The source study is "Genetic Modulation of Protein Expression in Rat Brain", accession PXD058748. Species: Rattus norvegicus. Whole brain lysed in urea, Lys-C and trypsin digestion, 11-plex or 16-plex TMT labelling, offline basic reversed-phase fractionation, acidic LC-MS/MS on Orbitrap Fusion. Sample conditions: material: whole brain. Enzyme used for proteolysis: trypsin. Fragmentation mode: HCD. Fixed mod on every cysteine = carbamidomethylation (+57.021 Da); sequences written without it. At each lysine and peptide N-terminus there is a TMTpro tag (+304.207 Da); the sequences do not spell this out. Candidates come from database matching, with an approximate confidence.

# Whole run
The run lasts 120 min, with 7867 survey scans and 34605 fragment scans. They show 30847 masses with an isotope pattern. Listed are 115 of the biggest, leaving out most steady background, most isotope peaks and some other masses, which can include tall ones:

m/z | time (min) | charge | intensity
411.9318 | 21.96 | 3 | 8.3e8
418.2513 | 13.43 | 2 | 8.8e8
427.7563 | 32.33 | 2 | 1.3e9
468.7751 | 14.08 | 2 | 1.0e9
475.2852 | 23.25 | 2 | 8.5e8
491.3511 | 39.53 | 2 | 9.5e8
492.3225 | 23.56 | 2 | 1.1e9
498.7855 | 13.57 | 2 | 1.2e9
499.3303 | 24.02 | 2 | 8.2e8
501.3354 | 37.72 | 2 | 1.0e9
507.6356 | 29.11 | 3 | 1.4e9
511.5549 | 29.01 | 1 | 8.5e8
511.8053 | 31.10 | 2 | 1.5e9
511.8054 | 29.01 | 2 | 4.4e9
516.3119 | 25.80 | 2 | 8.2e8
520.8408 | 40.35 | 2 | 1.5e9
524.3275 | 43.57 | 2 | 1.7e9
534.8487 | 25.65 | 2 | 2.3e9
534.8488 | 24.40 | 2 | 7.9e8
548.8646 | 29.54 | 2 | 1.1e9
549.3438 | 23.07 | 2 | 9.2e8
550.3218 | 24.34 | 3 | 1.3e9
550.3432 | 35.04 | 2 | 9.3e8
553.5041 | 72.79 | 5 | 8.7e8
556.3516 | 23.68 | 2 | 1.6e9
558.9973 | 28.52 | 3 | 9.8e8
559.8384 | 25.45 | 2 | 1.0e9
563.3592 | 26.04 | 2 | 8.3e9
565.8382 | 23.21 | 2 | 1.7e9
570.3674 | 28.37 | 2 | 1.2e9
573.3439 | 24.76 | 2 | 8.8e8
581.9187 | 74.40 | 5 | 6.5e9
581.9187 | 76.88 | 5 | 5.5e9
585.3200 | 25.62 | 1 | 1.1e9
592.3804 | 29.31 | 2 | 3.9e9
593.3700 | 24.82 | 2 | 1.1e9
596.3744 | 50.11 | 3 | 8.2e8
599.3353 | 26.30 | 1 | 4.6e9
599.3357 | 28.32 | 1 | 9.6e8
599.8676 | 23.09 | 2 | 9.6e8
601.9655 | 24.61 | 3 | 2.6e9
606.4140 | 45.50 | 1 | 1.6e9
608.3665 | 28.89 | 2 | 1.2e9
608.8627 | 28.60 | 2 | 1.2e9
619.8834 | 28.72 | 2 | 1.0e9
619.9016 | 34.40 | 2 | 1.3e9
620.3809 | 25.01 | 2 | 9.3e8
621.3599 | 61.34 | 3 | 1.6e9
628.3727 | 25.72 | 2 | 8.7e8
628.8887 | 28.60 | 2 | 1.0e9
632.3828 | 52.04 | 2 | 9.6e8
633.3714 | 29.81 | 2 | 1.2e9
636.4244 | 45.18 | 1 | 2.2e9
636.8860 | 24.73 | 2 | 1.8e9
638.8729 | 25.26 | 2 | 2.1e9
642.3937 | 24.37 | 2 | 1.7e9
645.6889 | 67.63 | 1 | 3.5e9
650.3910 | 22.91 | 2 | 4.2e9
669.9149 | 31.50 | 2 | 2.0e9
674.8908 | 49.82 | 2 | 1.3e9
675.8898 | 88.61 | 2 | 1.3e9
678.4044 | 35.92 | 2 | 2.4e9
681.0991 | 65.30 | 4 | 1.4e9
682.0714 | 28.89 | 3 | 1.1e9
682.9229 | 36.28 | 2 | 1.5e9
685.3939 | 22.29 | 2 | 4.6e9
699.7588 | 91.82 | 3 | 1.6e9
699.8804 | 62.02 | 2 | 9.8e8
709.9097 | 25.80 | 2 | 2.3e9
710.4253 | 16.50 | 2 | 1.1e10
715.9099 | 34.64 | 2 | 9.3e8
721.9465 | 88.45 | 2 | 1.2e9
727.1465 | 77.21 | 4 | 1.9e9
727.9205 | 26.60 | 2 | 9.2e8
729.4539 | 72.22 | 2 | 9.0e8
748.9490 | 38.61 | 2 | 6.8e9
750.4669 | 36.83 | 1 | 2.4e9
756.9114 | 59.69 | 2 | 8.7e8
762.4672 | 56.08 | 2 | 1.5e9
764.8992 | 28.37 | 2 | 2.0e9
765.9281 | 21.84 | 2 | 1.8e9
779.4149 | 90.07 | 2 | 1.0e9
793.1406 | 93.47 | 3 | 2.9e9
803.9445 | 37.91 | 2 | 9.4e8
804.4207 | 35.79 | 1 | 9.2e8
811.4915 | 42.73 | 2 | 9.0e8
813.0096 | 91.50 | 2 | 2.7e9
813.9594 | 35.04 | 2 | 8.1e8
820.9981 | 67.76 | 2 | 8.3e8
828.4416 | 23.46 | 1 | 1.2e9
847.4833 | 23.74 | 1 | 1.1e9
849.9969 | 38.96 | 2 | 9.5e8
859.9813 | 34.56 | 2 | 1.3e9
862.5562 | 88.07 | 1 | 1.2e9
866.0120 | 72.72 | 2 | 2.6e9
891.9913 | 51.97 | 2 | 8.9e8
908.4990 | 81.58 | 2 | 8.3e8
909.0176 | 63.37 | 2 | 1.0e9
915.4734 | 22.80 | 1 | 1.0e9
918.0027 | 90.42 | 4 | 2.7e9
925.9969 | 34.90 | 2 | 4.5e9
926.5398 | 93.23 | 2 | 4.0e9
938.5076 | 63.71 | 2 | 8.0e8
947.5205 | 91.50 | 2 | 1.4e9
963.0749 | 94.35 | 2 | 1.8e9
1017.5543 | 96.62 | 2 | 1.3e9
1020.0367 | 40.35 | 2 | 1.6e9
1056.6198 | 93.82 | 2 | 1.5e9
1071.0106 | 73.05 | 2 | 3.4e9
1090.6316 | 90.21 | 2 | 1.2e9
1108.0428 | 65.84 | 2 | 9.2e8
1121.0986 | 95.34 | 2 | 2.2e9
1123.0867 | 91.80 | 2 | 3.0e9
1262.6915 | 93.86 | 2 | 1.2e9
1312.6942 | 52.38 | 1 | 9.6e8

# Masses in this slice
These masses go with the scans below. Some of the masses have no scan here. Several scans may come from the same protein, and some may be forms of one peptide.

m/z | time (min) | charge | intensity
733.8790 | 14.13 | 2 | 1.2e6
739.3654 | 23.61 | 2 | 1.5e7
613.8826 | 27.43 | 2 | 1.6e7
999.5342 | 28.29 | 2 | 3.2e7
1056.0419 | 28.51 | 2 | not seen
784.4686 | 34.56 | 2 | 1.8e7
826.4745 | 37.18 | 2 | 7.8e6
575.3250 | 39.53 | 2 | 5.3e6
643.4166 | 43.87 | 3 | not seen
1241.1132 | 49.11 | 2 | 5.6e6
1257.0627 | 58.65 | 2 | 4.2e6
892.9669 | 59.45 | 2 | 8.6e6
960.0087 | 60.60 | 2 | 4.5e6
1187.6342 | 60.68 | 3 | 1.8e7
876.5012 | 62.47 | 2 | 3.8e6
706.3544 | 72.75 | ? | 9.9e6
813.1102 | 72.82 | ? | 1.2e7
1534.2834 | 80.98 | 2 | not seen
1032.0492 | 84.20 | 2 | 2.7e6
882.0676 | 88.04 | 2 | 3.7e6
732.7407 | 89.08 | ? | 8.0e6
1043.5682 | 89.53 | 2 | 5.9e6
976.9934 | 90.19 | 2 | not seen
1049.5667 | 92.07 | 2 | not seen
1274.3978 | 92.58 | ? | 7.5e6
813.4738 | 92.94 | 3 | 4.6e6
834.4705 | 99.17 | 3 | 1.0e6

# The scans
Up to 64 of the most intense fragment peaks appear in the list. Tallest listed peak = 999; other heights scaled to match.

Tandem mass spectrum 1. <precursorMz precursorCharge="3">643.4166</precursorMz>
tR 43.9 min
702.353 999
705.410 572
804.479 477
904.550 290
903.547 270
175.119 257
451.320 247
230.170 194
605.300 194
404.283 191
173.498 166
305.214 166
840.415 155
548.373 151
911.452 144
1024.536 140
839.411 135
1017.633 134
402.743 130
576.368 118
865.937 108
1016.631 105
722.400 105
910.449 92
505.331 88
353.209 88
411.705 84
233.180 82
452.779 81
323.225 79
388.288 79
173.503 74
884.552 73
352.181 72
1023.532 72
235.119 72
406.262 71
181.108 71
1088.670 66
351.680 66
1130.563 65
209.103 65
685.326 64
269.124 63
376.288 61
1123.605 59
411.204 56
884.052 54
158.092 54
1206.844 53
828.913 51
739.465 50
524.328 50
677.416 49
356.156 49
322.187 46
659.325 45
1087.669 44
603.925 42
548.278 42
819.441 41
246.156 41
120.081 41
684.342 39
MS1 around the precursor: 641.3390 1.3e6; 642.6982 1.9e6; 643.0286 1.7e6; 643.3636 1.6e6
Suggested sequence: TSTQPLLKK
Estimated probability: 55%
Matched peaks: 451.32 -> y1 | 1206.84 -> y5 | 603.93 -> y5²⁺ | 406.26 -> b1 | 722.40 -> b4 | 739.47 -> b8²⁺ | 305.21 -> cleaved tag
Probable co-eluting peptide: VTAEVVLAHPGGGSTAR/3 at m/z 642.70, with 175.12 -> y1 | 246.16 -> y2 | 505.33 -> b2 | 548.28 -> y6 | 576.37 -> b3 | 605.30 -> y7 | 702.35 -> y8 | 705.41 -> b4 | 804.48 -> b5 | 839.41 -> y9 | 903.55 -> b6 | 910.45 -> y10 | 1016.63 -> b7 | 1023.53 -> y11 | 1087.67 -> b8

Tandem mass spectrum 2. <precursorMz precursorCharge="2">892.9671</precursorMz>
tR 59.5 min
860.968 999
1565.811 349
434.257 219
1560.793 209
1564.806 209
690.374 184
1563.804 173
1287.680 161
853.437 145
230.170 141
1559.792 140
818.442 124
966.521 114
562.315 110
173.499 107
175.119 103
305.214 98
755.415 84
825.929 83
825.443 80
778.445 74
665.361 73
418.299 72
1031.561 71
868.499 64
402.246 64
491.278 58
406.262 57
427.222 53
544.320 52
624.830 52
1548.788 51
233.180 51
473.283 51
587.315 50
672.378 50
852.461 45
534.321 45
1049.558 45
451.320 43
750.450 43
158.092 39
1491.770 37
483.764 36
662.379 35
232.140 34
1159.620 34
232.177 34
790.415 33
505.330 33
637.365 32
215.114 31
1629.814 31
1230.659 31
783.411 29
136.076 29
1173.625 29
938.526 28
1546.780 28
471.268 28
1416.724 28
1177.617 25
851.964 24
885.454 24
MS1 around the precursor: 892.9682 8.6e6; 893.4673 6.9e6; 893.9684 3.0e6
Suggested sequence: EGAQYLM[Oxidation]QAAGLGR
Estimated probability: 99%
Matched peaks: 175.12 -> y1 | 232.14 -> y2 | 402.25 -> y4 | 473.28 -> y5 | 544.32 -> y6 | 672.38 -> y7 | 434.26 -> b1 | 491.28 -> b2 | 562.32 -> b3 | 690.37 -> b4 | 853.44 -> b5 | 966.52 -> b6 | 158.09 -> y1-NH3 | 215.11 -> y2-NH3 | 755.42 -> y8-CH4SO | 868.50 -> y9-CH4SO | 1031.56 -> y10-CH4SO | 1159.62 -> y11-CH4SO | 1230.66 -> y12-CH4SO | 1287.68 -> y13-CH4SO | 1049.56 -> b7-CH4SO | 1177.62 -> b8-CH4SO | 406.26 -> a1 | 534.32 -> a3 | 662.38 -> a4 | 825.44 -> a5 | 938.53 -> a6 | 860.97 -> precursor-CH4SO²⁺ | 136.08 -> immonium Y | 305.21 -> cleaved tag

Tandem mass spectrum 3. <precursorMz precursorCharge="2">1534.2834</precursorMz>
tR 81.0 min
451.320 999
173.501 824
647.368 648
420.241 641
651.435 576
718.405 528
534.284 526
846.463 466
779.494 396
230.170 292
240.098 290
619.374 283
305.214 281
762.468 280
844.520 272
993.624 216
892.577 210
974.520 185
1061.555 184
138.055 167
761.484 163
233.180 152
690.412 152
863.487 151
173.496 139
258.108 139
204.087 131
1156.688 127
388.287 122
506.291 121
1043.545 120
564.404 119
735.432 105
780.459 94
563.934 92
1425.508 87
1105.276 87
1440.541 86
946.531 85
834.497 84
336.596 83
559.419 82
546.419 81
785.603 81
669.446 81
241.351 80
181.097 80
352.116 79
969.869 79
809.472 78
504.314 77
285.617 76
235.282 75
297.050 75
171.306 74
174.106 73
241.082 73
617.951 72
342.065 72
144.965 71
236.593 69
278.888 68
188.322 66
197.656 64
Suggested sequence: DNLAQQSFNM[Oxidation]EQANYTIQSLK
Estimated probability: 99%
Matched peaks: 451.32 -> y1 | 564.40 -> y2 | 651.44 -> y3 | 779.49 -> y4 | 892.58 -> y5 | 993.62 -> y6 | 1156.69 -> y7 | 420.24 -> b1 | 534.28 -> b2 | 647.37 -> b3 | 718.41 -> b4 | 846.46 -> b5 | 974.52 -> b6 | 1061.56 -> b7 | 761.48 -> y4-H2O | 762.47 -> y4-NH3 | 1043.55 -> b7-H2O | 506.29 -> a2 | 619.37 -> a3 | 690.41 -> a4 | 946.53 -> a6 | 240.10 -> int. EQ-H2O | 258.11 -> int. EQ | 305.21 -> cleaved tag

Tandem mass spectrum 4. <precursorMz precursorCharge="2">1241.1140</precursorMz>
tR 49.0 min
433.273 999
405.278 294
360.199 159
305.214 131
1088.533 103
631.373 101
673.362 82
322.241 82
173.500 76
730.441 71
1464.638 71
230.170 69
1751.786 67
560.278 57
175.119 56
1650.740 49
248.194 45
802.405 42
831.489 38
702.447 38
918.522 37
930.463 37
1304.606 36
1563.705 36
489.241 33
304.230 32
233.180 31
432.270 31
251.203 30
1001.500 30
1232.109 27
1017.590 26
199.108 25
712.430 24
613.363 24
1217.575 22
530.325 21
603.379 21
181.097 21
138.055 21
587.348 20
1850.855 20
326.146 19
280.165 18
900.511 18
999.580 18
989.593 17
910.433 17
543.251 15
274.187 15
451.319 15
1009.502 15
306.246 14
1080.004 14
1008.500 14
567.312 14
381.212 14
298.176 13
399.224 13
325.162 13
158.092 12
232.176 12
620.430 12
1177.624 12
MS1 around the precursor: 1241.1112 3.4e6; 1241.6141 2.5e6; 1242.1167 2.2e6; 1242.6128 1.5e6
Suggested sequence: QPTVTSVCSESAQELAEGQR
Estimated probability: 99%
Matched peaks: 175.12 -> y1 | 360.20 -> y3 | 489.24 -> y4 | 560.28 -> y5 | 673.36 -> y6 | 802.41 -> y7 | 930.46 -> y8 | 1001.50 -> y9 | 1088.53 -> y10 | 1217.58 -> y11 | 1304.61 -> y12 | 1464.64 -> y13 | 1563.71 -> y14 | 1650.74 -> y15 | 1751.79 -> y16 | 1850.86 -> y17 | 433.27 -> b1 | 530.33 -> b2 | 631.37 -> b3 | 730.44 -> b4 | 831.49 -> b5 | 918.52 -> b6 | 1017.59 -> b7 | 1177.62 -> b8 | 158.09 -> y1-NH3 | 543.25 -> y5-NH3 | 613.36 -> b3-H2O | 712.43 -> b4-H2O | 900.51 -> b6-H2O | 999.58 -> b7-H2O | 405.28 -> a1 | 603.38 -> a3 | 702.45 -> a4 | 989.59 -> a7 | 1232.11 -> precursor-H2O²⁺ | 181.10 -> int. PT-H2O | 199.11 -> int. PT | 280.17 -> int. PTV-H2O | 298.18 -> int. PTV | 399.22 -> int. PTVT | 305.21 -> cleaved tag

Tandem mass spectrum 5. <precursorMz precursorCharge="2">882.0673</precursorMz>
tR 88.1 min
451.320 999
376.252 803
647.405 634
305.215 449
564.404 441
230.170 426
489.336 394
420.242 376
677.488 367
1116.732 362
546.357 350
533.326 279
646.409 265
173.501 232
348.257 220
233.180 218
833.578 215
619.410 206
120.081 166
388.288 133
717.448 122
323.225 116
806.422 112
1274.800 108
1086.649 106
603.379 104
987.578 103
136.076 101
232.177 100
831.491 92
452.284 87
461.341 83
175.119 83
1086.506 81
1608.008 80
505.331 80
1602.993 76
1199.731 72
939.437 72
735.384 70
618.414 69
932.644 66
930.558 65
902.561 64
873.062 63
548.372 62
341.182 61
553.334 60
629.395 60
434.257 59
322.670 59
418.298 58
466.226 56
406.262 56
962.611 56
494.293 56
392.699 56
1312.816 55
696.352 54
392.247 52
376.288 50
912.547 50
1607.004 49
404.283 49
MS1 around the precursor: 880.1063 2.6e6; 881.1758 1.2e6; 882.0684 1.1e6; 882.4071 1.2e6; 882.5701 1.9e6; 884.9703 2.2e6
Suggested sequence: AIGTPSVGVLLK
Estimated probability: 99%
Matched peaks: 451.32 -> y1 | 564.40 -> y2 | 677.49 -> y3 | 833.58 -> y5 | 932.64 -> y6 | 1116.73 -> y8 | 1274.80 -> y10 | 376.25 -> b1 | 489.34 -> b2 | 546.36 -> b3 | 647.41 -> b4 | 831.49 -> b6 | 930.56 -> b7 | 987.58 -> b8 | 1086.65 -> b9 | 1199.73 -> b10 | 1312.82 -> b11 | 629.40 -> b4-H2O | 912.55 -> b7-H2O | 348.26 -> a1 | 461.34 -> a2 | 619.41 -> a4 | 902.56 -> a7 | 873.06 -> precursor-H2O²⁺ | 341.18 -> int. PSVG | 553.33 -> int. PSVGVL | 305.22 -> cleaved tag

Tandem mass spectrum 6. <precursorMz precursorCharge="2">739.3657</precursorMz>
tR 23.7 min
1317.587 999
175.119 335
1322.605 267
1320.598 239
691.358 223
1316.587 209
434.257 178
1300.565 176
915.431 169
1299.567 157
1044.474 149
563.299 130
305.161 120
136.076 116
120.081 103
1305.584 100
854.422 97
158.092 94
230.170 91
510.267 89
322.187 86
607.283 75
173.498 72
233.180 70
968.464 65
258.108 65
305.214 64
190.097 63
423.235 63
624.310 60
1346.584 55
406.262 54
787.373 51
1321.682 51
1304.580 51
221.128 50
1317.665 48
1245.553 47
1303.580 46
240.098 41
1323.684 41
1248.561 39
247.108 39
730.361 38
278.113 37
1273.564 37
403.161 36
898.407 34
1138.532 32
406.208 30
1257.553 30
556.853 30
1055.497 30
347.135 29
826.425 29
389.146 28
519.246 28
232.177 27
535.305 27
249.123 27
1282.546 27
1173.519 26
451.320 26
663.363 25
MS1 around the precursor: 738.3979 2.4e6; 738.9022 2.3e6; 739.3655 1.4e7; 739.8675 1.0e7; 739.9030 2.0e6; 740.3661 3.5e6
Suggested sequence: EEQYNSTFR
Estimated probability: 99%
Matched peaks: 175.12 -> y1 | 322.19 -> y2 | 423.24 -> y3 | 510.27 -> y4 | 624.31 -> y5 | 787.37 -> y6 | 915.43 -> y7 | 1044.47 -> y8 | 434.26 -> b1 | 563.30 -> b2 | 691.36 -> b3 | 854.42 -> b4 | 968.46 -> b5 | 1055.50 -> b6 | 158.09 -> y1-NH3 | 305.16 -> y2-NH3 | 406.21 -> y3-NH3 | 607.28 -> y5-NH3 | 898.41 -> y7-NH3 | 1138.53 -> b7-H2O | 406.26 -> a1 | 535.31 -> a2 | 663.36 -> a3 | 826.43 -> a4 | 730.36 -> precursor-H2O²⁺ | 221.13 -> int. TF-CO | 240.10 -> int. EQ-H2O | 249.12 -> int. TF | 258.11 -> int. EQ | 278.11 -> int. YN | 120.08 -> immonium F | 136.08 -> immonium Y | 305.21 -> cleaved tag

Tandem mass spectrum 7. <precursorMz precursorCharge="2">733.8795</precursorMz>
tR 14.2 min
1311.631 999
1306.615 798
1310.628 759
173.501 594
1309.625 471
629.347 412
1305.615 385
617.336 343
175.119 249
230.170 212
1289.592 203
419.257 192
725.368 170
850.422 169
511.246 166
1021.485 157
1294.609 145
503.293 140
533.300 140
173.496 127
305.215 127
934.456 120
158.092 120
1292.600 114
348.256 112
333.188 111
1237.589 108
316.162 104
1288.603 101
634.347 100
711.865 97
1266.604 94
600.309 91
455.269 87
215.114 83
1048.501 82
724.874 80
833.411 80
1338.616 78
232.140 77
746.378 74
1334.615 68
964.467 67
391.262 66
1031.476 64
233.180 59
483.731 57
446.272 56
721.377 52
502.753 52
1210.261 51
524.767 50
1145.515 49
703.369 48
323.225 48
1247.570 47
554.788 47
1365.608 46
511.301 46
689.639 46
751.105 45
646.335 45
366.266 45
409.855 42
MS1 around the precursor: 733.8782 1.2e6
Suggested sequence: NNTSENGLTGR
Estimated probability: 99%
Matched peaks: 175.12 -> y1 | 232.14 -> y2 | 333.19 -> y3 | 446.27 -> y4 | 503.29 -> y5 | 617.34 -> y6 | 746.38 -> y7 | 833.41 -> y8 | 934.46 -> y9 | 1048.50 -> y10 | 419.26 -> b1 | 533.30 -> b2 | 634.35 -> b3 | 721.38 -> b4 | 850.42 -> b5 | 964.47 -> b6 | 1021.49 -> b7 | 158.09 -> y1-NH3 | 215.11 -> y2-NH3 | 316.16 -> y3-NH3 | 600.31 -> y6-NH3 | 1031.48 -> y10-NH3 | 703.37 -> b4-H2O | 391.26 -> a1 | 724.87 -> precursor-H2O²⁺ | 725.37 -> precursor-NH3²⁺ | 305.22 -> cleaved tag

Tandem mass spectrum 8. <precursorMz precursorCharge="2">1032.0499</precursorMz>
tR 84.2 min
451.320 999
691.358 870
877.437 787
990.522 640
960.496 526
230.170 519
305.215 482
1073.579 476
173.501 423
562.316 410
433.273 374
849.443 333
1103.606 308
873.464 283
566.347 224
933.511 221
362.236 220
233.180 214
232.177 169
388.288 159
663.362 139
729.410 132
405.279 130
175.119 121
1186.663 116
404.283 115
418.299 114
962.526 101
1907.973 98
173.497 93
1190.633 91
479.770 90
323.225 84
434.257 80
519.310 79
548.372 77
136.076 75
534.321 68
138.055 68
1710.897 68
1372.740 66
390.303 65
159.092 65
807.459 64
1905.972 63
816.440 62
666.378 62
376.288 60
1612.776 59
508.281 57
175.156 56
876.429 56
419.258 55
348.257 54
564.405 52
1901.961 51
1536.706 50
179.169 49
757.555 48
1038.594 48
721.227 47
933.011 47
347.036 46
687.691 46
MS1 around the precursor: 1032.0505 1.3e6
Suggested sequence: GAEEWILSGSYDK
Estimated probability: 99%
Matched peaks: 451.32 -> y1 | 566.35 -> y2 | 729.41 -> y3 | 816.44 -> y4 | 873.46 -> y5 | 960.50 -> y6 | 1073.58 -> y7 | 1186.66 -> y8 | 1372.74 -> y9 | 362.24 -> b1 | 433.27 -> b2 | 562.32 -> b3 | 691.36 -> b4 | 877.44 -> b5 | 990.52 -> b6 | 1103.61 -> b7 | 1190.63 -> b8 | 1612.78 -> b12 | 405.28 -> a2 | 534.32 -> a3 | 663.36 -> a4 | 849.44 -> a5 | 962.53 -> a6 | 136.08 -> immonium Y | 159.09 -> immonium W | 305.22 -> cleaved tag

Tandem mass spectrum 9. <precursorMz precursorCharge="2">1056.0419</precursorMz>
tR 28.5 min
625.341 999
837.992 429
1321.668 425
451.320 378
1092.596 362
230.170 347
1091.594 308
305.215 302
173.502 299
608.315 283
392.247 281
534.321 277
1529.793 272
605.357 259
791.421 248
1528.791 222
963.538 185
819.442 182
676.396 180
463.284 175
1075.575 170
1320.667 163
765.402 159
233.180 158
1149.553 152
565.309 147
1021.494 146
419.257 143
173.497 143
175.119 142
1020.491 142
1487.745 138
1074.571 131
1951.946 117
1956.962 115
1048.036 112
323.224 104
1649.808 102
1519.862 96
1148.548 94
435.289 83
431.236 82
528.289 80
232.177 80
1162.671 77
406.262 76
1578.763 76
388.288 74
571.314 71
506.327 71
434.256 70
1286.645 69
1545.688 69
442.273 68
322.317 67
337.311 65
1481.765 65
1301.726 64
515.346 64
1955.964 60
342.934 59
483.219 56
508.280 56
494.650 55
Suggested sequence: SAAAADGGDQPLQPPGAAGR
Estimated probability: 99%
Matched peaks: 175.12 -> y1 | 431.24 -> y5 | 528.29 -> y6 | 625.34 -> y7 | 963.54 -> y10 | 1091.59 -> y11 | 1320.67 -> y14 | 392.25 -> b1 | 463.28 -> b2 | 534.32 -> b3 | 605.36 -> b4 | 676.40 -> b5 | 791.42 -> b6 | 1020.49 -> b9 | 1148.55 -> b10 | 608.32 -> y7-NH3 | 1074.57 -> y11-NH3 | 435.29 -> a2 | 506.33 -> a3 | 305.22 -> cleaved tag | 1021.49 -> b9 M+1 | 1075.58 -> y11-NH3 M+1 | 1092.60 -> y11 M+1

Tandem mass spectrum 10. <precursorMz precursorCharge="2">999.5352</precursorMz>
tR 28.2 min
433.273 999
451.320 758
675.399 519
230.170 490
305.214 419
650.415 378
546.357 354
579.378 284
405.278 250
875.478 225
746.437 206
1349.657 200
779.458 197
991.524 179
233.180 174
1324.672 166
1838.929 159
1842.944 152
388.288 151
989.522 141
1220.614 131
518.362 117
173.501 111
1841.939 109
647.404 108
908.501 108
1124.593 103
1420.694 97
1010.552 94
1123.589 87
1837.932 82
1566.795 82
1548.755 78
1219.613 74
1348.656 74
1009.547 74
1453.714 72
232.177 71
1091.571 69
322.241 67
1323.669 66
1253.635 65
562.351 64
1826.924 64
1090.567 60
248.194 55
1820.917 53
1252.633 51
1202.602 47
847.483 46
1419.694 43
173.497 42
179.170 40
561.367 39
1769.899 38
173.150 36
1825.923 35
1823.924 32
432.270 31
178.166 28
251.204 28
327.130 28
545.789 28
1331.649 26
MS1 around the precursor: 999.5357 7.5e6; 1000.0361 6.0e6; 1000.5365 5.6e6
Suggested sequence: QLEAENTEEAQK
Estimated probability: 99%
Matched peaks: 451.32 -> y1 | 579.38 -> y2 | 650.42 -> y3 | 779.46 -> y4 | 908.50 -> y5 | 1009.55 -> y6 | 1123.59 -> y7 | 1252.63 -> y8 | 1323.67 -> y9 | 433.27 -> b1 | 546.36 -> b2 | 675.40 -> b3 | 746.44 -> b4 | 875.48 -> b5 | 989.52 -> b6 | 1090.57 -> b7 | 1219.61 -> b8 | 1348.66 -> b9 | 1419.69 -> b10 | 561.37 -> y2-H2O | 562.35 -> y2-NH3 | 405.28 -> a1 | 518.36 -> a2 | 647.40 -> a3 | 847.48 -> a5 | 305.21 -> cleaved tag | 1091.57 -> b7 M+1 | 1124.59 -> y7 M+1 | 1253.64 -> y8 M+1

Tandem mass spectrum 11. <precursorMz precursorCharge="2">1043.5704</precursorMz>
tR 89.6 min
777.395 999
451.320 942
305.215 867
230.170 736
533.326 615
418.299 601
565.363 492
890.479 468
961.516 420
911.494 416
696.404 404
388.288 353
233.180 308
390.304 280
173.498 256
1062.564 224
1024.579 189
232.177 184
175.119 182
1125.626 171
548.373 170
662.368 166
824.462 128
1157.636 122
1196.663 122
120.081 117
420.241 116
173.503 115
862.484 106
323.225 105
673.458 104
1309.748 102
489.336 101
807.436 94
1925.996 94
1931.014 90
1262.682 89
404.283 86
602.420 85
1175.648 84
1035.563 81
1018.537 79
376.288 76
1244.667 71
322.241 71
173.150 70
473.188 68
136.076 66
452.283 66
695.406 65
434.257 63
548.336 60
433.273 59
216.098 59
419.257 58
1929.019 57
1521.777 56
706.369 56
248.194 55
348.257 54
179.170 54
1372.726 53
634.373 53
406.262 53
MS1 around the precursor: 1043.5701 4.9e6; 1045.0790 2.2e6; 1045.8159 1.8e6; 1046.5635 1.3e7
Suggested sequence: LDEDLATLSQMNK
Estimated probability: 99%
Matched peaks: 451.32 -> y1 | 565.36 -> y2 | 696.40 -> y3 | 824.46 -> y4 | 911.49 -> y5 | 1024.58 -> y6 | 1125.63 -> y7 | 1196.66 -> y8 | 1309.75 -> y9 | 418.30 -> b1 | 533.33 -> b2 | 662.37 -> b3 | 777.40 -> b4 | 890.48 -> b5 | 961.52 -> b6 | 1062.56 -> b7 | 1175.65 -> b8 | 1262.68 -> b9 | 1521.78 -> b11 | 548.34 -> y2-NH3 | 807.44 -> y4-NH3 | 1157.64 -> b8-H2O | 1244.67 -> b9-H2O | 1372.73 -> b10-H2O | 390.30 -> a1 | 634.37 -> a3 | 862.48 -> a5 | 216.10 -> int. SQ | 473.19 -> int. DEDL | 305.22 -> cleaved tag

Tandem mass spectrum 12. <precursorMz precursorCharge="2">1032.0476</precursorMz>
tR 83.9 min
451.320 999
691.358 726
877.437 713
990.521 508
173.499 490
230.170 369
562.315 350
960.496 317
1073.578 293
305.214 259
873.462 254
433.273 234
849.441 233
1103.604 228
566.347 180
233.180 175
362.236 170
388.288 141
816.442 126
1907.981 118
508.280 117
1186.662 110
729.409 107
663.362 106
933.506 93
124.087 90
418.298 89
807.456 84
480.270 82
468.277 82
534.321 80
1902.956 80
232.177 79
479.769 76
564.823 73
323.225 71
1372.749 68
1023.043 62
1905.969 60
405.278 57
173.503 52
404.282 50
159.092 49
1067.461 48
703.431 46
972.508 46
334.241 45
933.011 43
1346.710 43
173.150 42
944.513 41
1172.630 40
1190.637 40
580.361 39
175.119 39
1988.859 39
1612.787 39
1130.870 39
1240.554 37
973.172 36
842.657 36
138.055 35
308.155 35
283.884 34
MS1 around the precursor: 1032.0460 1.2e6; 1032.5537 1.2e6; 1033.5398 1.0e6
The same precursor as scan 8 and at about the same time. Recurring here: scan 8's y2, y3, y4, y5, y6, y7, y8 and y9.
Suggested sequence: GAEEWILSGSYDK
Estimated probability: 99%
Matched peaks: 451.32 -> y1 | 566.35 -> y2 | 729.41 -> y3 | 816.44 -> y4 | 873.46 -> y5 | 960.50 -> y6 | 1073.58 -> y7 | 1186.66 -> y8 | 1372.75 -> y9 | 362.24 -> b1 | 433.27 -> b2 | 562.32 -> b3 | 691.36 -> b4 | 877.44 -> b5 | 990.52 -> b6 | 1103.60 -> b7 | 1190.64 -> b8 | 1612.79 -> b12 | 972.51 -> b6-H2O | 1172.63 -> b8-H2O | 334.24 -> a1 | 405.28 -> a2 | 534.32 -> a3 | 663.36 -> a4 | 849.44 -> a5 | 1023.04 -> precursor-H2O²⁺ | 159.09 -> immonium W | 305.21 -> cleaved tag

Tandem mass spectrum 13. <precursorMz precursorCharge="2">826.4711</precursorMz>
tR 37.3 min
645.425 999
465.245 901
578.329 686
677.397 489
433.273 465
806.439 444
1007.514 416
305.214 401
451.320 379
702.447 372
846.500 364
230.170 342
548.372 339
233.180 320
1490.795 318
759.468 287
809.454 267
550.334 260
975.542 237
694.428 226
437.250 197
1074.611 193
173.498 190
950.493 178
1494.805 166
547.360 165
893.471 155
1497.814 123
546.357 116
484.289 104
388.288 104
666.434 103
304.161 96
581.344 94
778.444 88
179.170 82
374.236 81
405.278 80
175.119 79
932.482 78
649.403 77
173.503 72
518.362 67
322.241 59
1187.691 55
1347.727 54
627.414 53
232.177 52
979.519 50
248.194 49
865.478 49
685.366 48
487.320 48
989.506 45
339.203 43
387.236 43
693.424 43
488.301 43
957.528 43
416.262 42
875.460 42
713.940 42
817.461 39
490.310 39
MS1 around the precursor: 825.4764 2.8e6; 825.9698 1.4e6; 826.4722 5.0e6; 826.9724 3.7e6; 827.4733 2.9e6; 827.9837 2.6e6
Suggested sequence: CIVESGGPPK
Estimated probability: 99%
Matched peaks: 451.32 -> y1 | 548.37 -> y2 | 645.43 -> y3 | 702.45 -> y4 | 759.47 -> y5 | 846.50 -> y6 | 975.54 -> y7 | 1074.61 -> y8 | 1187.69 -> y9 | 465.25 -> b1 | 578.33 -> b2 | 677.40 -> b3 | 806.44 -> b4 | 893.47 -> b5 | 950.49 -> b6 | 1007.51 -> b7 | 627.41 -> y3-H2O | 957.53 -> y7-H2O | 875.46 -> b5-H2O | 932.48 -> b6-H2O | 989.51 -> b7-H2O | 437.25 -> a1 | 550.33 -> a2 | 649.40 -> a3 | 778.44 -> a4 | 865.48 -> a5 | 979.52 -> a7 | 817.46 -> precursor-H2O²⁺ | 305.21 -> cleaved tag

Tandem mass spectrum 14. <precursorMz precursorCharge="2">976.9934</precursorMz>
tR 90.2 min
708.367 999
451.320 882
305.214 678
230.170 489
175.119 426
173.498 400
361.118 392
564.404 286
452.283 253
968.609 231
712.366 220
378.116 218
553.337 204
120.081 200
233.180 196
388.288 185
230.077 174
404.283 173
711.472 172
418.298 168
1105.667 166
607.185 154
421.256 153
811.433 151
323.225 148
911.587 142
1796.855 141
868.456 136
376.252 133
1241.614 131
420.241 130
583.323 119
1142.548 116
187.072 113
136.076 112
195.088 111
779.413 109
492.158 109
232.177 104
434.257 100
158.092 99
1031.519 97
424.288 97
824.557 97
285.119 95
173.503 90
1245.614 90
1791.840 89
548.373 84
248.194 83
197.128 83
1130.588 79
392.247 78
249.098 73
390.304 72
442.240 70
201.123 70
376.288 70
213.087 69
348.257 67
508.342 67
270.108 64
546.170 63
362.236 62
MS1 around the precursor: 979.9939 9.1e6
Suggested sequence: FMEVGYVDGTEFVR
Estimated probability: 99%
Matched peaks: 175.12 -> y1 | 421.26 -> y3 | 708.37 -> y6 | 1142.55 -> y10 | 1241.61 -> y11 | 452.28 -> b1 | 583.32 -> b2 | 712.37 -> b3 | 811.43 -> b4 | 868.46 -> b5 | 1031.52 -> b6 | 1130.59 -> b7 | 1245.61 -> b8 | 158.09 -> y1-NH3 | 424.29 -> a1 | 120.08 -> immonium F | 136.08 -> immonium Y | 305.21 -> cleaved tag

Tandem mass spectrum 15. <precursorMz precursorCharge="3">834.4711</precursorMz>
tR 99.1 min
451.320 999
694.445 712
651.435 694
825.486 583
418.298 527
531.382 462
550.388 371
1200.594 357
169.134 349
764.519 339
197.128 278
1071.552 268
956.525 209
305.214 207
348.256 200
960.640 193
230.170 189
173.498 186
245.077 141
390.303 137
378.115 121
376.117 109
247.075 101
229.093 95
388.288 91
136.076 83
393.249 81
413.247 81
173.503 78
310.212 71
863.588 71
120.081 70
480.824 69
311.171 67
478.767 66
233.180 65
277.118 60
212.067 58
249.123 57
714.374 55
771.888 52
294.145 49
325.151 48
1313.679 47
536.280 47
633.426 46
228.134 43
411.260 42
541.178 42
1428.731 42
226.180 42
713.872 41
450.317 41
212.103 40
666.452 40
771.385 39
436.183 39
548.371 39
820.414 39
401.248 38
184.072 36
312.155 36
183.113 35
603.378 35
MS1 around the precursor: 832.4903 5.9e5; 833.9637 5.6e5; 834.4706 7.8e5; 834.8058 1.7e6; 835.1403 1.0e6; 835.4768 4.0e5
Suggested sequence: ILYMMDEINNPVLTVK
Estimated probability: 99%
Matched peaks: 451.32 -> y1 | 550.39 -> y2 | 651.44 -> y3 | 764.52 -> y4 | 863.59 -> y5 | 960.64 -> y6 | 480.82 -> y6²⁺ | 418.30 -> b1 | 531.38 -> b2 | 694.45 -> b3 | 825.49 -> b4 | 956.53 -> b5 | 1071.55 -> b6 | 1200.59 -> b7 | 1313.68 -> b8 | 633.43 -> y3-H2O | 390.30 -> a1 | 666.45 -> a3 | 169.13 -> int. PV-CO | 197.13 -> int. PV | 212.10 -> int. NP | 228.13 -> int. IN | 229.09 -> int. NN | 245.08 -> int. DE | 247.08 -> int. MD | 310.21 -> int. PVL | 311.17 -> int. NPV | 376.12 -> int. MDE | 378.12 -> int. MMD | 411.26 -> int. PVLT | 541.18 -> int. YMMD | 136.08 -> immonium Y | 305.21 -> cleaved tag

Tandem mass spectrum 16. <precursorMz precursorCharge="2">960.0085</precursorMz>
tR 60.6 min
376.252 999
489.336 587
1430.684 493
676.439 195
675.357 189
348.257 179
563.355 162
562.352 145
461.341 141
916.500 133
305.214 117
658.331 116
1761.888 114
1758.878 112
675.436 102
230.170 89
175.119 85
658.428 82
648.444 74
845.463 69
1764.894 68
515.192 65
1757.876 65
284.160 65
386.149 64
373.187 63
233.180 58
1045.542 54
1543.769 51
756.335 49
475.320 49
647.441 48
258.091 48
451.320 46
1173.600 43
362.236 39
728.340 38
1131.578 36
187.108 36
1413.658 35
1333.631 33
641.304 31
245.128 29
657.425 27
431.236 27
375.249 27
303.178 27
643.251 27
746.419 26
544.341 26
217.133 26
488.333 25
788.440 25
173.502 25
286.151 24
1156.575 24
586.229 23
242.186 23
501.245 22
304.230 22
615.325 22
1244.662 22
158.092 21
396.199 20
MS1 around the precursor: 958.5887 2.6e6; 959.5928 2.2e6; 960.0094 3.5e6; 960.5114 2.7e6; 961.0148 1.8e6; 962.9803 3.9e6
Suggested sequence: AIPCQEAGLPFQQR
Estimated probability: 99%
Matched peaks: 175.12 -> y1 | 303.18 -> y2 | 431.24 -> y3 | 675.36 -> y5 | 788.44 -> y6 | 845.46 -> y7 | 916.50 -> y8 | 1045.54 -> y9 | 1173.60 -> y10 | 1333.63 -> y11 | 1430.68 -> y12 | 1543.77 -> y13 | 376.25 -> b1 | 489.34 -> b2 | 746.42 -> b4 | 1131.58 -> b8 | 1244.66 -> b9 | 158.09 -> y1-NH3 | 286.15 -> y2-NH3 | 658.33 -> y5-NH3 | 1156.58 -> y10-NH3 | 1413.66 -> y12-NH3 | 348.26 -> a1 | 461.34 -> a2 | 217.13 -> int. PF-CO | 245.13 -> int. PF | 258.09 -> int. PC | 373.19 -> int. PFQ | 386.15 -> int. PCQ | 501.25 -> int. PFQQ | 515.19 -> int. PCQE | 586.23 -> int. PCQEA | 643.25 -> int. PCQEAG | 305.21 -> cleaved tag

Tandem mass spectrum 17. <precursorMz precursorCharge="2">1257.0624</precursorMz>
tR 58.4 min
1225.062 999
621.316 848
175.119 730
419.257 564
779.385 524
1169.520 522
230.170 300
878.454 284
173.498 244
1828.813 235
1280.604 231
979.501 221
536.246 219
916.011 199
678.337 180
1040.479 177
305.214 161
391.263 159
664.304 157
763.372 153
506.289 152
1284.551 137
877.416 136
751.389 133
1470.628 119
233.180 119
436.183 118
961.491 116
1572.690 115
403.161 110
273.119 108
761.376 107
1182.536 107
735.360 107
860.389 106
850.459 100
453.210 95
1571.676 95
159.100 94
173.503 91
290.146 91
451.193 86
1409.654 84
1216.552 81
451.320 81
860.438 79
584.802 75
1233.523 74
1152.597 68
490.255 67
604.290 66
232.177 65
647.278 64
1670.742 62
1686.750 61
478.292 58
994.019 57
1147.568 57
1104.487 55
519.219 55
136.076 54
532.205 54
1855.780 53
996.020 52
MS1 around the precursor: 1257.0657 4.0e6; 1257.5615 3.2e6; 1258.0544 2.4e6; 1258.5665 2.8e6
Suggested sequence: NSDGTVTWDEYNVQM[Oxidation]YDR
Estimated probability: 99%
Matched peaks: 175.12 -> y1 | 290.15 -> y2 | 453.21 -> y3 | 1104.49 -> y8 | 1233.52 -> y9 | 419.26 -> b1 | 506.29 -> b2 | 621.32 -> b3 | 678.34 -> b4 | 779.39 -> b5 | 878.45 -> b6 | 979.50 -> b7 | 1280.60 -> b9 | 1409.65 -> b10 | 1686.75 -> b12 | 273.12 -> y2-NH3 | 436.18 -> y3-NH3 | 536.25 -> y4-CH4SO | 664.30 -> y5-CH4SO | 763.37 -> y6-CH4SO | 877.42 -> y7-CH4SO | 1040.48 -> y8-CH4SO | 1169.52 -> y9-CH4SO | 1284.55 -> y10-CH4SO | 1470.63 -> y11-CH4SO | 1571.68 -> y12-CH4SO | 1670.74 -> y13-CH4SO | 1828.81 -> y15-CH4SO | 604.29 -> b3-NH3 | 761.38 -> b5-H2O | 860.44 -> b6-H2O | 961.49 -> b7-H2O | 1147.57 -> b8-H2O | 391.26 -> a1 | 478.29 -> a2 | 751.39 -> a5 | 850.46 -> a6 | 1225.06 -> precursor-CH4SO²⁺ | 403.16 -> int. TWD | 532.21 -> int. TWDE | 136.08 -> immonium Y | 305.21 -> cleaved tag | 1572.69 -> y12-CH4SO M+1

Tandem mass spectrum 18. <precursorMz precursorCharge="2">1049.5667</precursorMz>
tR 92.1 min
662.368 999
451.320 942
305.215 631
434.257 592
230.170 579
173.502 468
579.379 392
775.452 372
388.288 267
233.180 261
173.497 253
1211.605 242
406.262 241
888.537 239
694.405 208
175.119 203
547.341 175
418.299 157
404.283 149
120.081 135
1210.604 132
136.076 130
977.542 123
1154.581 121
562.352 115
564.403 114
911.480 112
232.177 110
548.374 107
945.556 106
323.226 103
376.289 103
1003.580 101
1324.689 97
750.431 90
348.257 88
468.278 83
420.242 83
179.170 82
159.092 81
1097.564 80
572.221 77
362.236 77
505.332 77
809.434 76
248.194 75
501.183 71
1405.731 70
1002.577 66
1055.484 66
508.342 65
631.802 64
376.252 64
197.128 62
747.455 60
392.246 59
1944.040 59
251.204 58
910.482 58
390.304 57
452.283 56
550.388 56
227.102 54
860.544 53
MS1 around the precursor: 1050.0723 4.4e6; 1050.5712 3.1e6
Suggested sequence: ELDLLGGWTDDQK
Estimated probability: 99%
Matched peaks: 451.32 -> y1 | 579.38 -> y2 | 694.41 -> y3 | 809.43 -> y4 | 910.48 -> y5 | 1210.60 -> y8 | 434.26 -> b1 | 547.34 -> b2 | 662.37 -> b3 | 775.45 -> b4 | 888.54 -> b5 | 945.56 -> b6 | 1002.58 -> b7 | 562.35 -> y2-NH3 | 406.26 -> a1 | 747.46 -> a4 | 860.54 -> a5 | 159.09 -> immonium W | 305.22 -> cleaved tag

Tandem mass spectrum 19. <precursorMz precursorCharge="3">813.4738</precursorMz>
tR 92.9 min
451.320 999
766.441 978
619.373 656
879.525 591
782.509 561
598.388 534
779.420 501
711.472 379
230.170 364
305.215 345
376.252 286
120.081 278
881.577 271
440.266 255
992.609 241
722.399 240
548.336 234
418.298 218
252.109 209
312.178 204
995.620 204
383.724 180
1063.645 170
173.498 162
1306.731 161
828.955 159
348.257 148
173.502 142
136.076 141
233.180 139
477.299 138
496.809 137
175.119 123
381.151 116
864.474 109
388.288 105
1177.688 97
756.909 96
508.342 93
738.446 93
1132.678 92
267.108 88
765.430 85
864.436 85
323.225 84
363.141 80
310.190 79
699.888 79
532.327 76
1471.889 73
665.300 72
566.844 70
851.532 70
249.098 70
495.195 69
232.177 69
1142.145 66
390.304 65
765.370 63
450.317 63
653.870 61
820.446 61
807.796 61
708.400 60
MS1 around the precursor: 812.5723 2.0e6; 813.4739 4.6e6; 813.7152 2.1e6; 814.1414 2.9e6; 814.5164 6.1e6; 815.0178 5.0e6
Suggested sequence: ATAAFILANEHNVALFK
Estimated probability: 99%
Matched peaks: 451.32 -> y1 | 598.39 -> y2 | 711.47 -> y3 | 782.51 -> y4 | 881.58 -> y5 | 995.62 -> y6 | 1132.68 -> y7 | 566.84 -> y7²⁺ | 376.25 -> b1 | 477.30 -> b2 | 548.34 -> b3 | 619.37 -> b4 | 766.44 -> b5 | 879.53 -> b6 | 992.61 -> b7 | 1063.65 -> b8 | 1177.69 -> b9 | 1306.73 -> b10 | 722.40 -> b11²⁺ | 779.42 -> b12²⁺ | 828.96 -> b13²⁺ | 864.47 -> b14²⁺ | 820.45 -> b13-NH3²⁺ | 348.26 -> a1 | 738.45 -> a5 | 851.53 -> a6 | 807.80 -> precursor-NH3³⁺ | 249.10 -> int. EH-H2O | 252.11 -> int. HN | 267.11 -> int. EH | 363.14 -> int. NEH-H2O | 381.15 -> int. NEH | 495.20 -> int. NEHN | 120.08 -> immonium F | 305.22 -> cleaved tag

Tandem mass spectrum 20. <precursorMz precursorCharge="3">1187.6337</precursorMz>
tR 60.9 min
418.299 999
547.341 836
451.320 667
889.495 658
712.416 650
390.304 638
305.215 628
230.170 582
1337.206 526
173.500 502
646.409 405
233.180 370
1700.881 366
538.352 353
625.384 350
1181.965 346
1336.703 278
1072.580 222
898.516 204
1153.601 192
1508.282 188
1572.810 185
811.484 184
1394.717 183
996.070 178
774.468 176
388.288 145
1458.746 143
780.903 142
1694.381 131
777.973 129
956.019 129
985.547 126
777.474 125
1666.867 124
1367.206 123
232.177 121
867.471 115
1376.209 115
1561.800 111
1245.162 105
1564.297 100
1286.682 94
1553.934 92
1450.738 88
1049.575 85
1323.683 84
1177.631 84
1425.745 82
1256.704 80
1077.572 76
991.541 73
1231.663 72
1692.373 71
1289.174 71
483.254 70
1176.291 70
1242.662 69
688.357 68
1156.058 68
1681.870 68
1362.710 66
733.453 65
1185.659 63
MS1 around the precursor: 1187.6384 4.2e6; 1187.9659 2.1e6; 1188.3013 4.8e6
Suggested sequence: IEVQDTSGGTTALRPSASTQALSSSVSSSK
Estimated probability: 99%
Matched peaks: 451.32 -> y1 | 538.35 -> y2 | 625.38 -> y3 | 712.42 -> y4 | 811.48 -> y5 | 898.52 -> y6 | 985.55 -> y7 | 1072.58 -> y8 | 1185.66 -> y9 | 1256.70 -> y10 | 1242.66 -> y23²⁺ | 1336.70 -> y25²⁺ | 418.30 -> b1 | 547.34 -> b2 | 646.41 -> b3 | 774.47 -> b4 | 889.50 -> b5 | 1077.57 -> b7 | 867.47 -> b14²⁺ | 1245.16 -> b22²⁺ | 1323.68 -> b24-NH3²⁺ | 1367.21 -> b25-NH3²⁺ | 390.30 -> a1 | 1049.58 -> a7 | 1181.97 -> precursor-NH3³⁺ | 305.22 -> cleaved tag | 1337.21 -> y25²⁺ M+1

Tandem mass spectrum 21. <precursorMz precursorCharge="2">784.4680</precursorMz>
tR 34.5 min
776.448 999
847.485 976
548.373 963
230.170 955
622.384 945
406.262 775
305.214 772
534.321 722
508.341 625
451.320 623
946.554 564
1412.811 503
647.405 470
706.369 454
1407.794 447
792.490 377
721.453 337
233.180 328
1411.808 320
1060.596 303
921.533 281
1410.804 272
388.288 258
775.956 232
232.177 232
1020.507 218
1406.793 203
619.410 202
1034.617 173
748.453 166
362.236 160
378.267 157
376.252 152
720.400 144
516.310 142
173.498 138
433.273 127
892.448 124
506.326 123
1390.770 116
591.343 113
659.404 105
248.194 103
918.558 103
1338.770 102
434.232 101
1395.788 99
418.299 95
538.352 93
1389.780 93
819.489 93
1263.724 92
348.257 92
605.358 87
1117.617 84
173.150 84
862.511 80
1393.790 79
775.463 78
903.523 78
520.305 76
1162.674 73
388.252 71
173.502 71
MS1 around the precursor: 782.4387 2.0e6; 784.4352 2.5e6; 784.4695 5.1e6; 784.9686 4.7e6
Suggested sequence: TQLEAVNGK
Estimated probability: 99%
Matched peaks: 451.32 -> y1 | 508.34 -> y2 | 622.38 -> y3 | 721.45 -> y4 | 792.49 -> y5 | 921.53 -> y6 | 1034.62 -> y7 | 1162.67 -> y8 | 406.26 -> b1 | 534.32 -> b2 | 647.41 -> b3 | 776.45 -> b4 | 847.49 -> b5 | 946.55 -> b6 | 1060.60 -> b7 | 1117.62 -> b8 | 605.36 -> y3-NH3 | 903.52 -> y6-H2O | 516.31 -> b2-H2O | 378.27 -> a1 | 506.33 -> a2 | 619.41 -> a3 | 748.45 -> a4 | 819.49 -> a5 | 918.56 -> a6 | 775.46 -> precursor-H2O²⁺ | 775.96 -> precursor-NH3²⁺ | 305.21 -> cleaved tag

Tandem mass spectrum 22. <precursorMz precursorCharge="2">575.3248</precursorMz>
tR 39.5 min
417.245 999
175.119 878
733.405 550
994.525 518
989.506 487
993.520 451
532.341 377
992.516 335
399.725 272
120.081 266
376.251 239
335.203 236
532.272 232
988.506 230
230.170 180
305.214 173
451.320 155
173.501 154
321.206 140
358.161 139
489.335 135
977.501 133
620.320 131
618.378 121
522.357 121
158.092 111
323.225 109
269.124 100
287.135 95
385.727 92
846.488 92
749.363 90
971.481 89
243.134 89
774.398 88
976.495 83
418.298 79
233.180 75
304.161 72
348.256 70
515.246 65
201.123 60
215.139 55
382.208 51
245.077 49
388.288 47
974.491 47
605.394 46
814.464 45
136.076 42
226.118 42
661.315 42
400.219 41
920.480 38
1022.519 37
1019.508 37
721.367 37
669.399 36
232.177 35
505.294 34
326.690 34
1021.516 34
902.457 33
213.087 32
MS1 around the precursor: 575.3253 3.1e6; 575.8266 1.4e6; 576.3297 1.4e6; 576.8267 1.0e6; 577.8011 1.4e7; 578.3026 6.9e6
Suggested sequence: ALEDLER
Estimated probability: 80%
Other possibilities: ALEDIER [20%]
Matched peaks (best match): 175.12 -> y1 | 304.16 -> y2 | 417.25 -> y3 | 532.27 -> y4 | 661.32 -> y5 | 774.40 -> y6 | 376.25 -> b1 | 489.34 -> b2 | 618.38 -> b3 | 733.41 -> b4 | 846.49 -> b5 | 158.09 -> y1-NH3 | 287.14 -> y2-NH3 | 400.22 -> y3-NH3 | 515.25 -> y4-NH3 | 348.26 -> a1 | 358.16 -> int. LED | 305.21 -> cleaved tag

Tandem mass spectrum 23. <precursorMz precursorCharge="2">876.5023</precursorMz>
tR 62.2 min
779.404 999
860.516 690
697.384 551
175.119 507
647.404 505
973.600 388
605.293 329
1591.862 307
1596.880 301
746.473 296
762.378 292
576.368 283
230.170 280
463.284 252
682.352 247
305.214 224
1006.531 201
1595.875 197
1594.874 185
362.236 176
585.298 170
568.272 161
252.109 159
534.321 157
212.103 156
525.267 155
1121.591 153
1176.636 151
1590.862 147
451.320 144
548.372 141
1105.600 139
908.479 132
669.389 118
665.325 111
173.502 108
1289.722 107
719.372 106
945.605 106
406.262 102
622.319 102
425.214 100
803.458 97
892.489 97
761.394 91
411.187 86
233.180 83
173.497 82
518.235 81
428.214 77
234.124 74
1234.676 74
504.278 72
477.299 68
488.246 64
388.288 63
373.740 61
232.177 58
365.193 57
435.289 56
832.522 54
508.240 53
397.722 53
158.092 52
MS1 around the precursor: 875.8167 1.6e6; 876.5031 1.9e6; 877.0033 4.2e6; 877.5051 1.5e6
Suggested sequence: GTLAVNIPPPPTDR
Estimated probability: 99%
Matched peaks: 175.12 -> y1 | 488.25 -> y4 | 585.30 -> y5 | 682.35 -> y6 | 779.40 -> y7 | 892.49 -> y8 | 1006.53 -> y9 | 1105.60 -> y10 | 1176.64 -> y11 | 1289.72 -> y12 | 362.24 -> b1 | 463.28 -> b2 | 576.37 -> b3 | 647.40 -> b4 | 746.47 -> b5 | 860.52 -> b6 | 973.60 -> b7 | 158.09 -> y1-NH3 | 568.27 -> y5-NH3 | 665.33 -> y6-NH3 | 761.39 -> y7-H2O | 762.38 -> y7-NH3 | 435.29 -> a2 | 548.37 -> a3 | 832.52 -> a6 | 945.61 -> a7 | 411.19 -> int. PPTD | 508.24 -> int. PPPTD | 605.29 -> int. PPPPTD | 305.21 -> cleaved tag

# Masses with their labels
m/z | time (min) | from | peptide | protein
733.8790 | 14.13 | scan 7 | NNTSENGLTGR | Gtf3c1
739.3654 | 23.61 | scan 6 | EEQYNSTFR | Igh-1a
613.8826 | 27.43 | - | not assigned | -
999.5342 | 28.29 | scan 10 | QLEAENTEEAQK | Fam114a2
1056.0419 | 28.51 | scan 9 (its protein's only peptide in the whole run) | SAAAADGGDQPLQPPGAAGR | Xkr6 (rests on one peptide)
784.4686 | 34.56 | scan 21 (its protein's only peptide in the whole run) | TQLEAVNGK | Hspa12b (rests on one peptide)
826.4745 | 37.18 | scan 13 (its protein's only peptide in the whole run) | CIVESGGPPK | Neo1 (rests on one peptide)
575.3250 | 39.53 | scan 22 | ALEDLER (I or L uncertain) | Klc4 (or a close relative)
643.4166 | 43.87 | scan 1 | TSTQPLLKK (uncertain) | Slc12a2, if the peptide is right
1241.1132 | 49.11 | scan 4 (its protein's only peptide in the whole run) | QPTVTSVCSESAQELAEGQR | Pdlim5 (rests on one peptide)
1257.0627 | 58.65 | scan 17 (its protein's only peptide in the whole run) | NSDGTVTWDEYNVQM[Oxidation]YDR | Rcn2 (rests on one peptide)
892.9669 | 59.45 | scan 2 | EGAQYLM[Oxidation]QAAGLGR | Slc12a2
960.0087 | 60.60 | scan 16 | AIPCQEAGLPFQQR | Mpp3
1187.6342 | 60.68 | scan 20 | IEVQDTSGGTTALRPSASTQALSSSVSSSK | Ddb1
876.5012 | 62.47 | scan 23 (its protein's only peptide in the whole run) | GTLAVNIPPPPTDR | Tex2 (rests on one peptide)
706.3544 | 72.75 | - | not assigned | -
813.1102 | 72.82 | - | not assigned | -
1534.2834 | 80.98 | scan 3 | DNLAQQSFNM[Oxidation]EQANYTIQSLK | Chmp5
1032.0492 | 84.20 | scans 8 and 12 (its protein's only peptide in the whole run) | GAEEWILSGSYDK | Wdr12 (rests on one peptide)
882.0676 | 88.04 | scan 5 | AIGTPSVGVLLK | Fry
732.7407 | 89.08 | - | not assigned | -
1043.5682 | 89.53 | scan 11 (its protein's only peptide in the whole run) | LDEDLATLSQMNK | Arhgef17 (rests on one peptide)
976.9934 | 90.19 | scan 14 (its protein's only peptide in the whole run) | FMEVGYVDGTEFVR | RT1-CE16 (rests on one peptide)
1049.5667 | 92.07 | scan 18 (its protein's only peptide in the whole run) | ELDLLGGWTDDQK | Sh3bp4 (rests on one peptide)
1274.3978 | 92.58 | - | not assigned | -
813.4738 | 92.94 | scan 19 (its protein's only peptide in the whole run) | ATAAFILANEHNVALFK | Ipo5 (rests on one peptide)
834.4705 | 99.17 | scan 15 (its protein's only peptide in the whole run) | ILYMMDEINNPVLTVK | Mt-co2 (rests on one peptide)